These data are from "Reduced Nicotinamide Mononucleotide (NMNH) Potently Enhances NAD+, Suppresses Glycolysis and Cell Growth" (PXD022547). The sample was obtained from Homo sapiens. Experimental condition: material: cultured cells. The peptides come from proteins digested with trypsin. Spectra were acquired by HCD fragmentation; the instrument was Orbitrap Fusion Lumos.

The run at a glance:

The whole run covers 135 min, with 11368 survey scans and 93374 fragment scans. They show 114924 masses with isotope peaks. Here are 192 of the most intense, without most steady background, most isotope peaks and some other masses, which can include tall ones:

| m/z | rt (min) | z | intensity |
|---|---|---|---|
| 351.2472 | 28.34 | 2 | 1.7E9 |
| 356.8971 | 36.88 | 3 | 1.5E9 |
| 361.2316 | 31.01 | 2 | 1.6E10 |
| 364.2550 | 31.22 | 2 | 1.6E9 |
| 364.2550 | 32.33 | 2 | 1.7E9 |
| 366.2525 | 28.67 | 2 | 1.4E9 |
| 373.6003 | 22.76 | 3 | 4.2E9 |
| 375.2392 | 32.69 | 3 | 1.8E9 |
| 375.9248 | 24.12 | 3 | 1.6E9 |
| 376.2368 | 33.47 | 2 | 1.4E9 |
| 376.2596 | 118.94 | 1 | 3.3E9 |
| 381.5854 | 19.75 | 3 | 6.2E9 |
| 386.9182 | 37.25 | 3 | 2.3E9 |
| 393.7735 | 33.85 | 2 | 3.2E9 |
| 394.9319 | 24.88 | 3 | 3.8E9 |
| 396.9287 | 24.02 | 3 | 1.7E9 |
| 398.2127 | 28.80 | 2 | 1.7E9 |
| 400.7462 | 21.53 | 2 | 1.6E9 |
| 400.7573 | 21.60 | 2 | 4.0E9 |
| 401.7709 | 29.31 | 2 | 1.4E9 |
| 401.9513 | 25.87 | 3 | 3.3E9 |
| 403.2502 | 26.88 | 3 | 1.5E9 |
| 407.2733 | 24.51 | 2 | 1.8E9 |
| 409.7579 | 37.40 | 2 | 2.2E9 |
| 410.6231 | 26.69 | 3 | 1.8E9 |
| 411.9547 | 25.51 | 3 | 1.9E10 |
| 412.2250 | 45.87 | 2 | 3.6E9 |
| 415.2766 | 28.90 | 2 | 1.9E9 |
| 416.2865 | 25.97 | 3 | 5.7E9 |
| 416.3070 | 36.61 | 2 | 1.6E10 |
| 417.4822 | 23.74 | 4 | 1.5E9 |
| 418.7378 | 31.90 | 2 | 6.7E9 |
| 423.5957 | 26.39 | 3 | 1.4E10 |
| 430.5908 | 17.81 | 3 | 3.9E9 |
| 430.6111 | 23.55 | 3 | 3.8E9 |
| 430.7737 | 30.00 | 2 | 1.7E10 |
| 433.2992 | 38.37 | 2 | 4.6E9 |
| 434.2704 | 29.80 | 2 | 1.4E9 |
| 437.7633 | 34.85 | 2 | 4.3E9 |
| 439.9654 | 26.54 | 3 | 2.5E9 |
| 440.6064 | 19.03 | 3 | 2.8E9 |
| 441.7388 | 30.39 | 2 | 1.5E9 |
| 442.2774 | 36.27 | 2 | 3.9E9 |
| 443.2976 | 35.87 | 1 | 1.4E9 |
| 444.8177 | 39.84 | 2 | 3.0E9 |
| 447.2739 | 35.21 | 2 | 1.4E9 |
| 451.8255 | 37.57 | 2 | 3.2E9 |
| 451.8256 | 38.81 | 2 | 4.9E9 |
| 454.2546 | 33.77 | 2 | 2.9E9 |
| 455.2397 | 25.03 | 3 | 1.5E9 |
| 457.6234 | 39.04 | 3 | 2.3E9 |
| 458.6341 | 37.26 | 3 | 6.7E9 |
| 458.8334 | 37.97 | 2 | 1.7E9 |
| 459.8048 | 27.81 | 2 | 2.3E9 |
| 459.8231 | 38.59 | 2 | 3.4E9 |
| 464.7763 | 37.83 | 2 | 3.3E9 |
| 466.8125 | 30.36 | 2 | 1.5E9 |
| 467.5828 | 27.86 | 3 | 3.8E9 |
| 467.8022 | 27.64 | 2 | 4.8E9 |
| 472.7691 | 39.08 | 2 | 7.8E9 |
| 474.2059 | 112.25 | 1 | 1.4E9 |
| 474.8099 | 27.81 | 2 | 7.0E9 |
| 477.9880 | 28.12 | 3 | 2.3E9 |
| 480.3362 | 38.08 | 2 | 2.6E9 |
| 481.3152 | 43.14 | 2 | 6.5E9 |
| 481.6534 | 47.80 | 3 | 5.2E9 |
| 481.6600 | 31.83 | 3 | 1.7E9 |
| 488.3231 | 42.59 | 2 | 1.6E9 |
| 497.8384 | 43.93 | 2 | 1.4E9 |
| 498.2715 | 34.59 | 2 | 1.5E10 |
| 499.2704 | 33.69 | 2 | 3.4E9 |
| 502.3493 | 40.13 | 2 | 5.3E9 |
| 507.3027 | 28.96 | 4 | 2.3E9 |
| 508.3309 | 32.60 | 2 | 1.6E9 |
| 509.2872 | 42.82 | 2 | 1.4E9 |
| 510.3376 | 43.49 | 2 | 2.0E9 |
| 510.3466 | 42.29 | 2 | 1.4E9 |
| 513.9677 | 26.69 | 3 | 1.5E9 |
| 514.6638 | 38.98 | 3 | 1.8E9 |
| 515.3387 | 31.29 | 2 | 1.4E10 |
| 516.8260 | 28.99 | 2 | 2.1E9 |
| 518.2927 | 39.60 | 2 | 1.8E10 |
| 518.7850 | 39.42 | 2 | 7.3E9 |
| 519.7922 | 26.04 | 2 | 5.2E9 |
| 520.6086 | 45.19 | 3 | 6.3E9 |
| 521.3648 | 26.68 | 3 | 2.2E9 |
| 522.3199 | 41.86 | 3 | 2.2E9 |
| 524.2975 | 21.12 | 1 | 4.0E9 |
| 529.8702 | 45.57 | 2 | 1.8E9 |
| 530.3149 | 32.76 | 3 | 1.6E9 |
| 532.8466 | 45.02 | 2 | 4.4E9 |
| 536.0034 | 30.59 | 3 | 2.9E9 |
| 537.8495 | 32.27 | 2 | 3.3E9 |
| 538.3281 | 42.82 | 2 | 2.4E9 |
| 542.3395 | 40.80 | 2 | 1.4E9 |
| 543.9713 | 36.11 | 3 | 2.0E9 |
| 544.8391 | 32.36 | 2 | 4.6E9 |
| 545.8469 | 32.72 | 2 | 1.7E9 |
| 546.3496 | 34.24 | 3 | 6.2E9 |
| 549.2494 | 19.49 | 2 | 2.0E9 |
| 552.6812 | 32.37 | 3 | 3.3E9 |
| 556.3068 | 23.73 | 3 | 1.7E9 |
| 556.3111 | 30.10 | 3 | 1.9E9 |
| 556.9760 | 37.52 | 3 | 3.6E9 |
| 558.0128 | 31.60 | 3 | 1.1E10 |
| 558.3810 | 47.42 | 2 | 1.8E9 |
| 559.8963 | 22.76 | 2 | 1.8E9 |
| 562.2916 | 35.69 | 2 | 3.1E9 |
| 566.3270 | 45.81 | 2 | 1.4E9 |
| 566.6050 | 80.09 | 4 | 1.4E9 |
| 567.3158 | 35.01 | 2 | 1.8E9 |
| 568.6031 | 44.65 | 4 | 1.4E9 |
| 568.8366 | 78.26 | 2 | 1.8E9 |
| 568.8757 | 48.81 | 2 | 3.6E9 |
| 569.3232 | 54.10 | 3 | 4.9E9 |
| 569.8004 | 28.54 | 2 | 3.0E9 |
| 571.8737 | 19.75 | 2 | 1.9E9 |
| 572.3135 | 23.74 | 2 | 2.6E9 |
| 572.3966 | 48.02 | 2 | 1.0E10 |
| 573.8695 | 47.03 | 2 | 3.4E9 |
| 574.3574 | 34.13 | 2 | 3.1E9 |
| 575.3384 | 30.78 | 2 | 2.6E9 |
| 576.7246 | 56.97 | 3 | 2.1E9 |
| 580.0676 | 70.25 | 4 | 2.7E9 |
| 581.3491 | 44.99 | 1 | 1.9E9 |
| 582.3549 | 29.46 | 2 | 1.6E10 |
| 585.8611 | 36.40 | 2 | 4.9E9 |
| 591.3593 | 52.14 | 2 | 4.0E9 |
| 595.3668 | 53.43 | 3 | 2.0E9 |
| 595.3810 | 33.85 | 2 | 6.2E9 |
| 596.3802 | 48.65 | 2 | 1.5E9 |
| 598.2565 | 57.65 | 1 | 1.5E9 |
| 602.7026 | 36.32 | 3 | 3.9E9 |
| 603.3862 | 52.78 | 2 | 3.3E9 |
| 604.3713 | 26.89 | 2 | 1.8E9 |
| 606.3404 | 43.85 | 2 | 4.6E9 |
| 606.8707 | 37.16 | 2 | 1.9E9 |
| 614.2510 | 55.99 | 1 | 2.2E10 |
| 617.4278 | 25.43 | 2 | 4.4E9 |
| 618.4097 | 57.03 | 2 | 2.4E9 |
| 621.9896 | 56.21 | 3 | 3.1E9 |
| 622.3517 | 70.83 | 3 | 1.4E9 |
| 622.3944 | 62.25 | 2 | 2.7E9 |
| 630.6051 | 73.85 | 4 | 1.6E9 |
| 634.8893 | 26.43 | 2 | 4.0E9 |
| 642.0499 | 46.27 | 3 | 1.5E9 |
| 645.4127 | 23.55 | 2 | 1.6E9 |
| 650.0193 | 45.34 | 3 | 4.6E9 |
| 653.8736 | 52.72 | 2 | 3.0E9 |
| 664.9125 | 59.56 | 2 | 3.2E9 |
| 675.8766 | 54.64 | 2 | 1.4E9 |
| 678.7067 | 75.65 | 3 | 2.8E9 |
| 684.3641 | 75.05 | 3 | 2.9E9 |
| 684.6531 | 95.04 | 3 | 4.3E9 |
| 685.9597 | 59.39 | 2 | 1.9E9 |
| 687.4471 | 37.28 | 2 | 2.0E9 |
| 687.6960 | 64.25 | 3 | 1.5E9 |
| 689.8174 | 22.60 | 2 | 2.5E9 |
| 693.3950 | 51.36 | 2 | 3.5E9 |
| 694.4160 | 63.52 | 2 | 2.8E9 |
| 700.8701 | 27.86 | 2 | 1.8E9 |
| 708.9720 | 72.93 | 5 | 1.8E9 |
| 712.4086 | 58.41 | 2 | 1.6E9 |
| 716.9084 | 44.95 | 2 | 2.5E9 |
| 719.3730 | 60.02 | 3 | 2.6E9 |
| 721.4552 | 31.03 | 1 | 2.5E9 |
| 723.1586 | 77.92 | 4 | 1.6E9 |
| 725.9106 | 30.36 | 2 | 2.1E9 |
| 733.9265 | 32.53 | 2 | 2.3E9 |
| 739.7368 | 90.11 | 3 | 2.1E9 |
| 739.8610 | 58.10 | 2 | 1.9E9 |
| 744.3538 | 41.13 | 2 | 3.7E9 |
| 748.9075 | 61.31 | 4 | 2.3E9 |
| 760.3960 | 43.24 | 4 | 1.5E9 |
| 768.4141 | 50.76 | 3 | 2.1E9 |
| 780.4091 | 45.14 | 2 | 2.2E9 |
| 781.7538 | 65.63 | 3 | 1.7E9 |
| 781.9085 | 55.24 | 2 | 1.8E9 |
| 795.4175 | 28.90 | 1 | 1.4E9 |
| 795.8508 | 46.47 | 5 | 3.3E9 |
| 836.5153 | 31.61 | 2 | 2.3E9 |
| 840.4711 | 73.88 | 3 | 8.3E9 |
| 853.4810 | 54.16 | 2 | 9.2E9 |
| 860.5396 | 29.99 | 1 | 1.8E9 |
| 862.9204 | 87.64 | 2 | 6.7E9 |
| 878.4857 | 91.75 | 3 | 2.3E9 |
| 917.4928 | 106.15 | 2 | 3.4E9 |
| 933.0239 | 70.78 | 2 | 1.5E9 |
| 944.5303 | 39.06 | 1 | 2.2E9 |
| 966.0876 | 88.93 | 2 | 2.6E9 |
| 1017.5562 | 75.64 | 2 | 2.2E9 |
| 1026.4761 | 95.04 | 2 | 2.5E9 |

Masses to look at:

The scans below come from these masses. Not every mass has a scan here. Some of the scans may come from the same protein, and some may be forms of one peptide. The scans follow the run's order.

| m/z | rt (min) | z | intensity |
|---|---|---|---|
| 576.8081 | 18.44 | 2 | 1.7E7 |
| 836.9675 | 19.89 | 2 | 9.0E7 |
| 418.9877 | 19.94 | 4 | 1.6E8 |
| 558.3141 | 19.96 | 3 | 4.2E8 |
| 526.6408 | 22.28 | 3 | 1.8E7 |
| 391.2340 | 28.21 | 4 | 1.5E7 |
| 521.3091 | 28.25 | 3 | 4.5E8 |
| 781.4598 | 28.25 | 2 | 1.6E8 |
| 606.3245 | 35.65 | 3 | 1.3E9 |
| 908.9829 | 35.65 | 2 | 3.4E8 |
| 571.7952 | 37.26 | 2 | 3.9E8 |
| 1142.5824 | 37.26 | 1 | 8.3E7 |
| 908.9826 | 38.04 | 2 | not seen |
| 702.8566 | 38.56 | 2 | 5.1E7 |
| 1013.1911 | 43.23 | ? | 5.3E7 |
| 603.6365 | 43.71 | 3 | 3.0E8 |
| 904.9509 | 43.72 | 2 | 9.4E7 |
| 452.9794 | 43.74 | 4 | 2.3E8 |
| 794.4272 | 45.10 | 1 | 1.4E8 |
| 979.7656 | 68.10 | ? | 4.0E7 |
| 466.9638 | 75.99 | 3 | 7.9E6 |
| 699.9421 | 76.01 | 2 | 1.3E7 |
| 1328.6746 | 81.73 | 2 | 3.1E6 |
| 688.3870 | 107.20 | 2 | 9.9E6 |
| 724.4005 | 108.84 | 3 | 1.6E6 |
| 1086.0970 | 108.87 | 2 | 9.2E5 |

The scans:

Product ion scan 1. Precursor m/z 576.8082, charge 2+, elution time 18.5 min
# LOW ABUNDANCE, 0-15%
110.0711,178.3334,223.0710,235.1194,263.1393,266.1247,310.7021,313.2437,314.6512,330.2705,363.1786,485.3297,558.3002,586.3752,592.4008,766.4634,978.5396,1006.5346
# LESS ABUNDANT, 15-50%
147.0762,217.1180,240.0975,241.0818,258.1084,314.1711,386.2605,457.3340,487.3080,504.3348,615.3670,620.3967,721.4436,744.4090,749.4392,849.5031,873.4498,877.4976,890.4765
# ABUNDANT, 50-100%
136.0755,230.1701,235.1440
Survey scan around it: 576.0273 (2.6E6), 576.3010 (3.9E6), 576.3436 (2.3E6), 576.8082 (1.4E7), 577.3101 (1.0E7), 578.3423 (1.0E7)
Peptide call: unknown

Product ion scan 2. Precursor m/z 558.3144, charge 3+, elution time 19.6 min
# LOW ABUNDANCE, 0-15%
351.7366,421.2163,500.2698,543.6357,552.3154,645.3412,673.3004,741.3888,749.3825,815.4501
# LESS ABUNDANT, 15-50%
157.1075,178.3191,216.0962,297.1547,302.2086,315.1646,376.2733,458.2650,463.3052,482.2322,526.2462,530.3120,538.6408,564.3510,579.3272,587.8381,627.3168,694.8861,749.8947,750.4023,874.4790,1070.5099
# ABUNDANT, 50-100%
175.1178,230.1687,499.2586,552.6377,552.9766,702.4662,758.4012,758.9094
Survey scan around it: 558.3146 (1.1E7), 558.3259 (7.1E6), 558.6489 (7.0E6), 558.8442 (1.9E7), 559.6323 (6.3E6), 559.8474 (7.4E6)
Peptide call: RQVDQLTNDK[TMT6plex]AR [confident, 99%]
Identified fragments: precursor-NH3+++ isotope (552.98), precursor-NH3+++ (552.64), y11++ (758.91), cleaved tag (230.17), b4 (499.26), y1 (175.12), y11-NH3++ (750.40), y8++ (587.84), y3++ (302.21), b5 (627.32), b9 (1070.51), y6-H2O++ (458.27), b4-NH3 (482.23), internal-TN (216.10), y8-NH3++ (579.33), y1-H2O (157.11), y10++ (694.89), y5-NH3 (815.45), b11-NH3++ (741.39)

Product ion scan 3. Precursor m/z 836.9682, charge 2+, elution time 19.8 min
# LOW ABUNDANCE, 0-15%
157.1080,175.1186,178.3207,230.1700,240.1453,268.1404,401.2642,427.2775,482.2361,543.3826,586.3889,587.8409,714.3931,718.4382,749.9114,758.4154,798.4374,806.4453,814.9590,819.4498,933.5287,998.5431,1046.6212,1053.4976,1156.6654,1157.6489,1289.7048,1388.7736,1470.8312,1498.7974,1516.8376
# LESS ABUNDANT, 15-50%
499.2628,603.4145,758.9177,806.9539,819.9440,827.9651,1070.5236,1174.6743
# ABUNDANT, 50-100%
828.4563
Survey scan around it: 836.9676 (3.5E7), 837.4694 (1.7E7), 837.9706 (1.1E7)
Same neutral mass as scan 2, in a different charge state and at about the same time. Recurring here: scan 2's b4, b9, y1, y8++ and y11++.
Peptide call: RQVDQLTNDK[TMT6plex]AR [confident, 99%]
Identified fragments: precursor-NH3++ (828.46), b4 (499.26), y8 (1174.67), b9 (1070.52), y3 (603.41), y11++ (758.92), precursor-H2O++ (827.97), b4-NH3 (482.24), y8-NH3 (1157.65), y1 (175.12), y1-H2O (157.11), b11++ (749.91), b9-NH3 (1053.50), y3-NH3 (586.39), y8++ (587.84), y11 (1516.84), y8-H2O (1156.67), cleaved tag (230.17), b2-NH3 (268.14), y10 (1388.77), y7 (1046.62), y9 (1289.70), y4 (718.44), y6 (933.53), b10++ (714.39)

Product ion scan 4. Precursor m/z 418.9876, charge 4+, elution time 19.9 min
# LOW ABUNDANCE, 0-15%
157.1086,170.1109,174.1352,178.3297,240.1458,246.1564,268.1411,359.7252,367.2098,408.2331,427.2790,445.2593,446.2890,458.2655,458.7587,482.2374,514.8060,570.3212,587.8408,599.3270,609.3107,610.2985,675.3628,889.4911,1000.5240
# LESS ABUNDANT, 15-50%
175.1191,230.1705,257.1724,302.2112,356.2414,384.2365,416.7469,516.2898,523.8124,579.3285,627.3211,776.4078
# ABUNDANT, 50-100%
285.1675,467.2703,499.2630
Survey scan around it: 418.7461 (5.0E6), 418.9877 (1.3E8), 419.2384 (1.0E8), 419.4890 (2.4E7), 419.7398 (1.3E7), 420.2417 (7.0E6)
Same neutral mass as scan 2, in a different charge state and at about the same time. Recurring here: scan 2's b4, b5, y1, y3++ and y8++.
Peptide call: RQVDQLTNDK[TMT6plex]AR [confident, 99%]
Identified fragments: y6++ (467.27), b4 (499.26), b2 (285.17), b5 (627.32), y3++ (302.21), y5++ (416.75), y7++ (523.81), b3 (384.24), a3 (356.24), y8-NH3++ (579.33), cleaved tag (230.17), y1 (175.12), a2 (257.17), y1-H2O (157.11), y5-NH3++ (408.23), y4++ (359.73), b2-NH3 (268.14), b4-NH3 (482.24), b5-H2O (609.31), b3-NH3 (367.21), a5 (599.33), b5-NH3 (610.30), y8++ (587.84), y6-NH3++ (458.76), y6-H2O++ (458.27), y2 (246.16), y7-H2O++ (514.81)

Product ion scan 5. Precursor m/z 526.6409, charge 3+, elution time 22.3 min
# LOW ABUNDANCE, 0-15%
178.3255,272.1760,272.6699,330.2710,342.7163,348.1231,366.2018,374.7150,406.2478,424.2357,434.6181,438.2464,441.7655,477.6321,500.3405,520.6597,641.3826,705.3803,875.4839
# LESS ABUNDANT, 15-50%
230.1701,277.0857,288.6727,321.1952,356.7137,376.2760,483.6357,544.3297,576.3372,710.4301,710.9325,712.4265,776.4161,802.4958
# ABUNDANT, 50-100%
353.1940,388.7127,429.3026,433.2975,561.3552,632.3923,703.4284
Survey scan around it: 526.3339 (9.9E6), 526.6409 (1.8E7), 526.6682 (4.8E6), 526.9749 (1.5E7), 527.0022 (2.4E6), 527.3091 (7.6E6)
Peptide call: K[TMT6plex]AM[Oxidation]EAVAAQGK[TMT6plex] [leaning, 75%]; [TMT6plex]-KAM[Oxidation]EAVAAQGK[TMT6plex] [doubtful, 20%]
Positional isomers that this scan does not fully resolve.
Identified fragments, assuming the first: y2 (433.30), b2 (429.30), y5 (703.43), y4 (632.39), y3 (561.36), b5++ (388.71), b4++ (353.19), cleaved tag (230.17), b5 (776.42), y3-NH3 (544.33), y1 (376.28), b3++ (288.67), y6 (802.50), b3 (576.34), internal-M[Oxidation]E (277.09), b4 (705.38), internal-AM[Oxidation]E (348.12), b6++ (438.25), b6 (875.48), b4-CH4SO (641.38), a1 (330.27), y3-NH3++ (272.67)

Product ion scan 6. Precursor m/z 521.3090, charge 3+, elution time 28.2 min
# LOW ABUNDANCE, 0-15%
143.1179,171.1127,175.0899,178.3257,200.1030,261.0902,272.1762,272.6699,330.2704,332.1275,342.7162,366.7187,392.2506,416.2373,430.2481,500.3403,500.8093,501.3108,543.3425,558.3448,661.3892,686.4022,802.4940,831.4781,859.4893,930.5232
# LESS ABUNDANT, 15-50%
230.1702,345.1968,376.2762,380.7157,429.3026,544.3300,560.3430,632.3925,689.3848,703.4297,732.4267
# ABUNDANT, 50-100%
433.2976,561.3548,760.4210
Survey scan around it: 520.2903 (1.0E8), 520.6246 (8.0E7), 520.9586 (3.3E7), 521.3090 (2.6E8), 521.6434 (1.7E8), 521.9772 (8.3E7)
Peptide call: K[TMT6plex]AMEAVAAQGK[TMT6plex] [fairly confident, 95%]
Identified fragments: y2 (433.30), b5 (760.42), y3 (561.35), y4 (632.39), b2 (429.30), y5 (703.43), b4 (689.38), cleaved tag (230.17), b3 (560.34), b4++ (345.20), y3-NH3 (544.33), b5++ (380.72), y1 (376.28), a5 (732.43), b6 (859.49), internal-AME (332.13), internal-ME (261.09), y3-NH3++ (272.67), b7 (930.52), a1 (330.27), internal-AV-CO (143.12), y5-NH3 (686.40), a4 (661.39), internal-AQ (200.10), internal-AV (171.11), y6 (802.49), y3-H2O (543.34), b6++ (430.25)

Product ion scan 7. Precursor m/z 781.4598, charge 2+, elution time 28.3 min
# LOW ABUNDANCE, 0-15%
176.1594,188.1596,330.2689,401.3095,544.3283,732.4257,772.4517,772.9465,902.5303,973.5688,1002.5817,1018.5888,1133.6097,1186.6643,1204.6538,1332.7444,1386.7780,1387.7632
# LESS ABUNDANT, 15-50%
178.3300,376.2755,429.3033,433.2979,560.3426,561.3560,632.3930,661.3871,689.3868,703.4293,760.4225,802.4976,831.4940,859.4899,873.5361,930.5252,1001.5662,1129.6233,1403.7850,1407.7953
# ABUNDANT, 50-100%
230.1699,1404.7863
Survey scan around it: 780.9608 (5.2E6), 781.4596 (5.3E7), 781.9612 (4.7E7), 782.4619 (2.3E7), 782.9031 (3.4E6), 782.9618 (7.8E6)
Same neutral mass as scan 6, in a different charge state and at about the same time. The peaks in common include scan 6's b6, b7, y1, y2, y3, y4, y5 and y6.
Peptide call: K[TMT6plex]AMEAVAAQGK[TMT6plex] [fairly confident, 95%]
Identified fragments: cleaved tag (230.17), b5 (760.42), y5 (703.43), b6 (859.49), b7 (930.53), y2 (433.30), y4 (632.39), b4 (689.39), b8 (1001.57), y3 (561.36), y7 (873.54), b9 (1129.62), b2 (429.30), a6 (831.49), b3 (560.34), y6 (802.50), a4 (661.39), y1 (376.28), a5 (732.43), precursor-NH3++ (772.95), y8 (1002.58), y10 (1204.65), precursor-H2O++ (772.45), y9 (1133.61), a7 (902.53), y3-NH3 (544.33), a1 (330.27), a8 (973.57), a2 (401.31)

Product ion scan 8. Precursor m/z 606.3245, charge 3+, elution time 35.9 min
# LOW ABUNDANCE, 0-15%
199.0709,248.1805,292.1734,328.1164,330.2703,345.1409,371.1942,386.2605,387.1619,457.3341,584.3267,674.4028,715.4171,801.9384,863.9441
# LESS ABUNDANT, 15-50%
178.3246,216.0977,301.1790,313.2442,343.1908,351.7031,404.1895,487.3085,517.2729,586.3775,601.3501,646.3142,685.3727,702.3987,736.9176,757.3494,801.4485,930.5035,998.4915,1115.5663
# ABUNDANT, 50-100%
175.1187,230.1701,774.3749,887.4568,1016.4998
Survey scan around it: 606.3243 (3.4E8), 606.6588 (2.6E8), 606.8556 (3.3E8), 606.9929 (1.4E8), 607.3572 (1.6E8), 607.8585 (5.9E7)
Peptide call: TNEK[TMT6plex]VELQELNDR [confident, 99%]
Identified fragments: cleaved tag (230.17), y7 (887.46), y6 (774.37), y8 (1016.50), y1 (175.12), y5 (646.31), internal-EK[TMT6plex] (487.31), y4 (517.27), b2 (216.10), b4 (702.40), b4++ (351.70), y6-NH3 (757.35), b4-NH3++ (343.19), internal-EK[TMT6plex]V (586.38), y8-H2O (998.49), y9 (1115.57), y10++ (736.92), internal-NEK[TMT6plex] (601.35), y3 (404.19), b4-NH3 (685.37), b6 (930.50), y3-NH3 (387.16), b3-NH3 (328.12), b3 (345.14), internal-K[TMT6plex]V (457.33), b2-NH3 (199.07), a4 (674.40), internal-EK[TMT6plex]VE (715.42), internal-ELQ (371.19)

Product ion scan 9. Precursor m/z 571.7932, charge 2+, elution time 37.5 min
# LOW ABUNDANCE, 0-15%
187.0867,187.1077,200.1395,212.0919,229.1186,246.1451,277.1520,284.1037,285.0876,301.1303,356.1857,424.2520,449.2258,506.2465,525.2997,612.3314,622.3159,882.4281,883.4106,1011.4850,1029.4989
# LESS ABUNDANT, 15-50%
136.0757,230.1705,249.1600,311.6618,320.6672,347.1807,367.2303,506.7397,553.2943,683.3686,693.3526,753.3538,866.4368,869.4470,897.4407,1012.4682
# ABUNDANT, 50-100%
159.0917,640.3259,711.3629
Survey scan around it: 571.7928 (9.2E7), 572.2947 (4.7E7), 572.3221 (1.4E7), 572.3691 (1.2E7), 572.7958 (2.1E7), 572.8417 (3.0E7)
Peptide call: [TMT6plex]-HGESAWNL [confident, 99%]
Identified fragments: b5 (711.36), immonium W (159.09), b4 (640.33), a5 (683.37), b4-H2O++ (311.66), b3 (553.29), b4++ (320.67), a6 (869.45), b1 (367.23), b5-H2O (693.35), b5-H2O++ (347.18), cleaved tag (230.17), b6 (897.44), y2-NH3 (229.12), b4-H2O (622.32), y2 (246.15), a4 (612.33), b5++ (356.19), b7++ (506.25), b6++ (449.23), b2 (424.25), internal-WN (301.13), b7 (1011.49), a3 (525.30)

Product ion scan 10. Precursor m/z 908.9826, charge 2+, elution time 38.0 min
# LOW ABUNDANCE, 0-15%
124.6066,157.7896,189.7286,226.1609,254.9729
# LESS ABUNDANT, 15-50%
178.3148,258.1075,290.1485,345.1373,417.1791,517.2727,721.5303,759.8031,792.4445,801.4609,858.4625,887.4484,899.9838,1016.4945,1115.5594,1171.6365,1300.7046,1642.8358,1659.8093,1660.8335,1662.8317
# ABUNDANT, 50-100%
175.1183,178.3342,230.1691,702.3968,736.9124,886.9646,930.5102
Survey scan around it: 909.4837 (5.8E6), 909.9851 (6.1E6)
The same neutral mass as scan 8, in a different charge state, but 2 min later. The peaks in common include that scan's b4, b6, y1, y4, y7, y8, y9 and y10++.
Peptide call: TNEK[TMT6plex]VELQELNDR [confident, 99%]
Identified fragments: y1 (175.12), y10++ (736.91), b6 (930.51), cleaved tag (230.17), b4 (702.40), b5 (801.46), y8 (1016.49), y4 (517.27), precursor-H2O++ (899.98), y7 (887.45), b8 (1171.64), b9 (1300.70), y9 (1115.56), b12 (1642.84), y12++ (858.46), internal-QE (258.11), y11-H2O++ (792.44), b3 (345.14), y2 (290.15)

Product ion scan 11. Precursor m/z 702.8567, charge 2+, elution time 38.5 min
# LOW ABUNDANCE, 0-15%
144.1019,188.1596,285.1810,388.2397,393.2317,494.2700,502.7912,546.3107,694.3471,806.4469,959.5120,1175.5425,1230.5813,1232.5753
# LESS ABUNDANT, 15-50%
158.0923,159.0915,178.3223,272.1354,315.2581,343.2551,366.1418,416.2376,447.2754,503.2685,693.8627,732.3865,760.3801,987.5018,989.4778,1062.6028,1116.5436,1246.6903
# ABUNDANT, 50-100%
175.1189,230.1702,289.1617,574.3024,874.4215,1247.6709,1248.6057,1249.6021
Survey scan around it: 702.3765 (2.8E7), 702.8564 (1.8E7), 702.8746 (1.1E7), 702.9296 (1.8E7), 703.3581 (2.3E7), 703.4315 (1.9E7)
Peptide call: [TMT6plex]-GESAWNLENR [confident, 99%]
Identified fragments: cleaved tag (230.17), y2 (289.16), y1 (175.12), b6 (874.42), b4 (574.30), b5 (760.38), y2-NH3 (272.14), y8 (989.48), b8 (1116.54), b2 (416.24), b7 (987.50), immonium W (159.09), a5 (732.39), y1-NH3 (158.09), b3 (503.27), precursor-H2O++ (693.86), precursor-NH3++ (694.35), b9 (1230.58), a2 (388.24), a7 (959.51), a4 (546.31)

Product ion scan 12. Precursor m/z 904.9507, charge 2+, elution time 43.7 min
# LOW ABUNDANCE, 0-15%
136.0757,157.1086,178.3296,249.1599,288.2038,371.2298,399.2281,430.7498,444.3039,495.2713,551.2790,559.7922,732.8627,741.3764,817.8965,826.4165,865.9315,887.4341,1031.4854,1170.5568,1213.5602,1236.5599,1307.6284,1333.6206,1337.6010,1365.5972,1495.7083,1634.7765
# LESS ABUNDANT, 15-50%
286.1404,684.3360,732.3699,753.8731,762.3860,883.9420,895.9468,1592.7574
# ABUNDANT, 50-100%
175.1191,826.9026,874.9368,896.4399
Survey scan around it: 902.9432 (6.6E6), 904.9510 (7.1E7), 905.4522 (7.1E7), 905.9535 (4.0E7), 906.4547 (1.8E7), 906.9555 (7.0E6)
Peptide call: LGDLYEEEMRELRR [confident, 99%]
Identified fragments: precursor-NH3++ (896.44), y1 (175.12), b3 (286.14), y11-NH3++ (753.87), y11++ (762.39), precursor-H2O++ (895.95), b13++ (817.90), a4 (371.23), b11 (1365.60), a11 (1337.60), b13 (1634.78), b10 (1236.56), immonium Y (136.08), y8++ (559.79), y1-H2O (157.11), b4 (399.23), y8-NH3++ (551.28), y3 (444.30), y7++ (495.27)

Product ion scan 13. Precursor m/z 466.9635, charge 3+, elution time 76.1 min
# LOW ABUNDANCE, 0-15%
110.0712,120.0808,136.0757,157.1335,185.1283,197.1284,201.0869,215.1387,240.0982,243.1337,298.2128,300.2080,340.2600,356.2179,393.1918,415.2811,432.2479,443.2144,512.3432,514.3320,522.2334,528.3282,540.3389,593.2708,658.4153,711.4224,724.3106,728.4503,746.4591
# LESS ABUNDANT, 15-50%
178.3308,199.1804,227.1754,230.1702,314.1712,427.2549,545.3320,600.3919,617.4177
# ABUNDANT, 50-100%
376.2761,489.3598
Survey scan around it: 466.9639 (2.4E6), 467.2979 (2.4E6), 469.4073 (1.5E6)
Peptide call: ILLAELEQLK[TMT6plex] [confident, 99%]
Identified fragments: y1 (376.28), y2 (489.36), a2 (199.18), cleaved tag (230.17), internal-LAE (314.17), y3 (617.42), b2 (227.18), y3-NH3 (600.39), internal-LLAE (427.25), b5 (540.34), y4 (746.46), internal-LA (185.13), internal-AE (201.09), internal-EL (243.13), b3 (340.26), a5 (512.34), internal-LA-CO (157.13), internal-EL-CO (215.14), internal-LLA (298.21), internal-AELE (443.21), y4-H2O (728.45)

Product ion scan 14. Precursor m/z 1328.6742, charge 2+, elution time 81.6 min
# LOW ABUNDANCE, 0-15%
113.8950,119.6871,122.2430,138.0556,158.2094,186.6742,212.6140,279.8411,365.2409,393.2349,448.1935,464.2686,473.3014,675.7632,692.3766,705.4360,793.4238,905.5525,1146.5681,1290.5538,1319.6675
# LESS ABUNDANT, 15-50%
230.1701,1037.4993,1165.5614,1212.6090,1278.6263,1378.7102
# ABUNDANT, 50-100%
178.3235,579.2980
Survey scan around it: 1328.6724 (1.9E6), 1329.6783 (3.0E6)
Peptide call: [TMT6plex]-YADLTEDQLPSC[Carbamidomethyl]ESLK[TMT6plex]DTI [confident, 99%]
Identified fragments: b3 (579.30), y10 (1378.71), b7 (1037.50), b8 (1165.56), b17++ (1212.61), cleaved tag (230.17), b9 (1278.63), b1 (393.23), precursor-H2O++ (1319.67), y6 (905.55), b5 (793.42), b16-NH3++ (1146.57), y4 (705.44), b4 (692.38), b2 (464.27), a1 (365.24)

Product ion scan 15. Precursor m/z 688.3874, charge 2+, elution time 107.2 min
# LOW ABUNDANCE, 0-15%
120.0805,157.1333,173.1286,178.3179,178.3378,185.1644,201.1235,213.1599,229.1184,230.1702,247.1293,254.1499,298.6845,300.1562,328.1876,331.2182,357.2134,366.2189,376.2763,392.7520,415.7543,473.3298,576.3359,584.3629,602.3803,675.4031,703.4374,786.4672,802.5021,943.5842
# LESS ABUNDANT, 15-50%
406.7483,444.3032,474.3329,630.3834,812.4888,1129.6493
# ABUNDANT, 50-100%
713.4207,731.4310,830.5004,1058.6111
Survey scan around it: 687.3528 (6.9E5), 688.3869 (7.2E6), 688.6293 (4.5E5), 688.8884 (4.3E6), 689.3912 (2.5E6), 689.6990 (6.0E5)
Peptide call: [TMT6plex]-TLWTVLDAID [confident, 99%]
Identified fragments: b4 (731.43), b5 (830.50), b7 (1058.61), b4-H2O (713.42), b3 (630.38), b8 (1129.65), b2 (444.30), b5-H2O (812.49), b6 (943.58), y2-H2O (229.12), internal-VLD (328.19), y2 (247.13), cleaved tag (230.17), b1 (331.22), y3-H2O (300.16), a5 (802.50), internal-TV (201.12), a4 (703.44), internal-TV-CO (173.13), internal-VL (213.16), internal-VL-CO (185.16)

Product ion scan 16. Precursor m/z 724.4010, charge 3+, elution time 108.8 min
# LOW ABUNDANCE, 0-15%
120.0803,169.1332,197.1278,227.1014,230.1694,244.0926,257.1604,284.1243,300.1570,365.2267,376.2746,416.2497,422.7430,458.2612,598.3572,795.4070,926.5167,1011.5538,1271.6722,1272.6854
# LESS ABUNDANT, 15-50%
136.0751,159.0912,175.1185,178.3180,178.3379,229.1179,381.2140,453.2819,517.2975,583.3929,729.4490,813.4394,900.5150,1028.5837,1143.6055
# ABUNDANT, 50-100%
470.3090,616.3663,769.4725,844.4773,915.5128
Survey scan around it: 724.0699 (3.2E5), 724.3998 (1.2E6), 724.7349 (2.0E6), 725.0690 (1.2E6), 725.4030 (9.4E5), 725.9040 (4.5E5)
Peptide call: [TMT6plex]-WTVLDAIDQMWLPVVR [confident, 99%]
Identified fragments: b5 (844.48), b6 (915.51), y6 (769.47), y4 (470.31), b3 (616.37), y5 (583.39), y7 (900.52), y1 (175.12), immonium W (159.09), b4 (729.45), b2 (517.30), internal-LD (229.12), y4-NH3 (453.28), cleaved tag (230.17), internal-DQ (244.09), internal-PV (197.13), y8-NH3 (1011.55), y2-NH3 (257.16), internal-LDA (300.16), internal-PV-CO (169.13), b9 isotope (1272.69), b3-H2O (598.36), b1 (416.25), b9 (1271.67)

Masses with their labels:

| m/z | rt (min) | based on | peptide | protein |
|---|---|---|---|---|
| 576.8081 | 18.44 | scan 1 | no label | - |
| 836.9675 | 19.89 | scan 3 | RQVDQLTNDK[TMT6plex]AR | VIM |
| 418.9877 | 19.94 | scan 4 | RQVDQLTNDK[TMT6plex]AR | VIM |
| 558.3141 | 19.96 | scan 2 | RQVDQLTNDK[TMT6plex]AR | VIM |
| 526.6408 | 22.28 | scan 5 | K[TMT6plex]AM[Oxidation]EAVAAQGK[TMT6plex] (site uncertain) | PGAM1 (or a close relative) |
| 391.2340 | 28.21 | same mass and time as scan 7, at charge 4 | K[TMT6plex]AMEAVAAQGK[TMT6plex] | PGAM1 (or a close relative) |
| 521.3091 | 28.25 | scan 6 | K[TMT6plex]AMEAVAAQGK[TMT6plex] | PGAM1 (or a close relative) |
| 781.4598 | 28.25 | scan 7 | K[TMT6plex]AMEAVAAQGK[TMT6plex] | PGAM1 (or a close relative) |
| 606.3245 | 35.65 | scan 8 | TNEK[TMT6plex]VELQELNDR | VIM (or a close relative) |
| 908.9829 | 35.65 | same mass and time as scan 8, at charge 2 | TNEK[TMT6plex]VELQELNDR | VIM (or a close relative) |
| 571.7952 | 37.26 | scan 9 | [TMT6plex]-HGESAWNL | PGAM1 |
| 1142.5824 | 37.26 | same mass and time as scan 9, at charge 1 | [TMT6plex]-HGESAWNL | PGAM1 |
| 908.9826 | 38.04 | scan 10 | TNEK[TMT6plex]VELQELNDR | VIM (or a close relative) |
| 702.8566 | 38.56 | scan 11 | [TMT6plex]-GESAWNLENR | PGAM1 |
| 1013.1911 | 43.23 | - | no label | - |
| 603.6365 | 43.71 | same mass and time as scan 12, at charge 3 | LGDLYEEEMRELRR | VIM |
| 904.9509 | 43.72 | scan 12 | LGDLYEEEMRELRR | VIM |
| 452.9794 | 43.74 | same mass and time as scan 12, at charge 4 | LGDLYEEEMRELRR | VIM |
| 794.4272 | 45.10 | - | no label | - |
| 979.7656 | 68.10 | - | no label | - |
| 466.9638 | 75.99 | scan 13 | ILLAELEQLK[TMT6plex] | VIM |
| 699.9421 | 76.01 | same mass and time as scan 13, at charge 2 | ILLAELEQLK[TMT6plex] | VIM |
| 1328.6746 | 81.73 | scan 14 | [TMT6plex]-YADLTEDQLPSC[Carbamidomethyl]ESLK[TMT6plex]DTI | PGAM1 |
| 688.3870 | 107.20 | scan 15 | [TMT6plex]-TLWTVLDAID | PGAM1 (or a close relative) |
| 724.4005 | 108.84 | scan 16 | [TMT6plex]-WTVLDAIDQMWLPVVR | PGAM1 (or a close relative) |
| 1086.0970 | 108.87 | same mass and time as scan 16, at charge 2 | [TMT6plex]-WTVLDAIDQMWLPVVR | PGAM1 (or a close relative) |

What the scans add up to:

- Scans 2, 3, 4, 8, 10, 12 and 13: 4 peptides of Vimentin (VIM, P08670). These scans cover residues 101-113, 130-139 and 146-170 of its 466 residues. 1 of the peptides could also come from a close relative.
- Scans 5, 6, 7, 9, 11, 14, 15 and 16: 6 peptides of Phosphoglycerate mutase 1 (PGAM1, P18669). These scans cover residues 11-21, 66-83, 142-160 and 241-251 of its 254 residues. 3 of the peptides could also come from a close relative.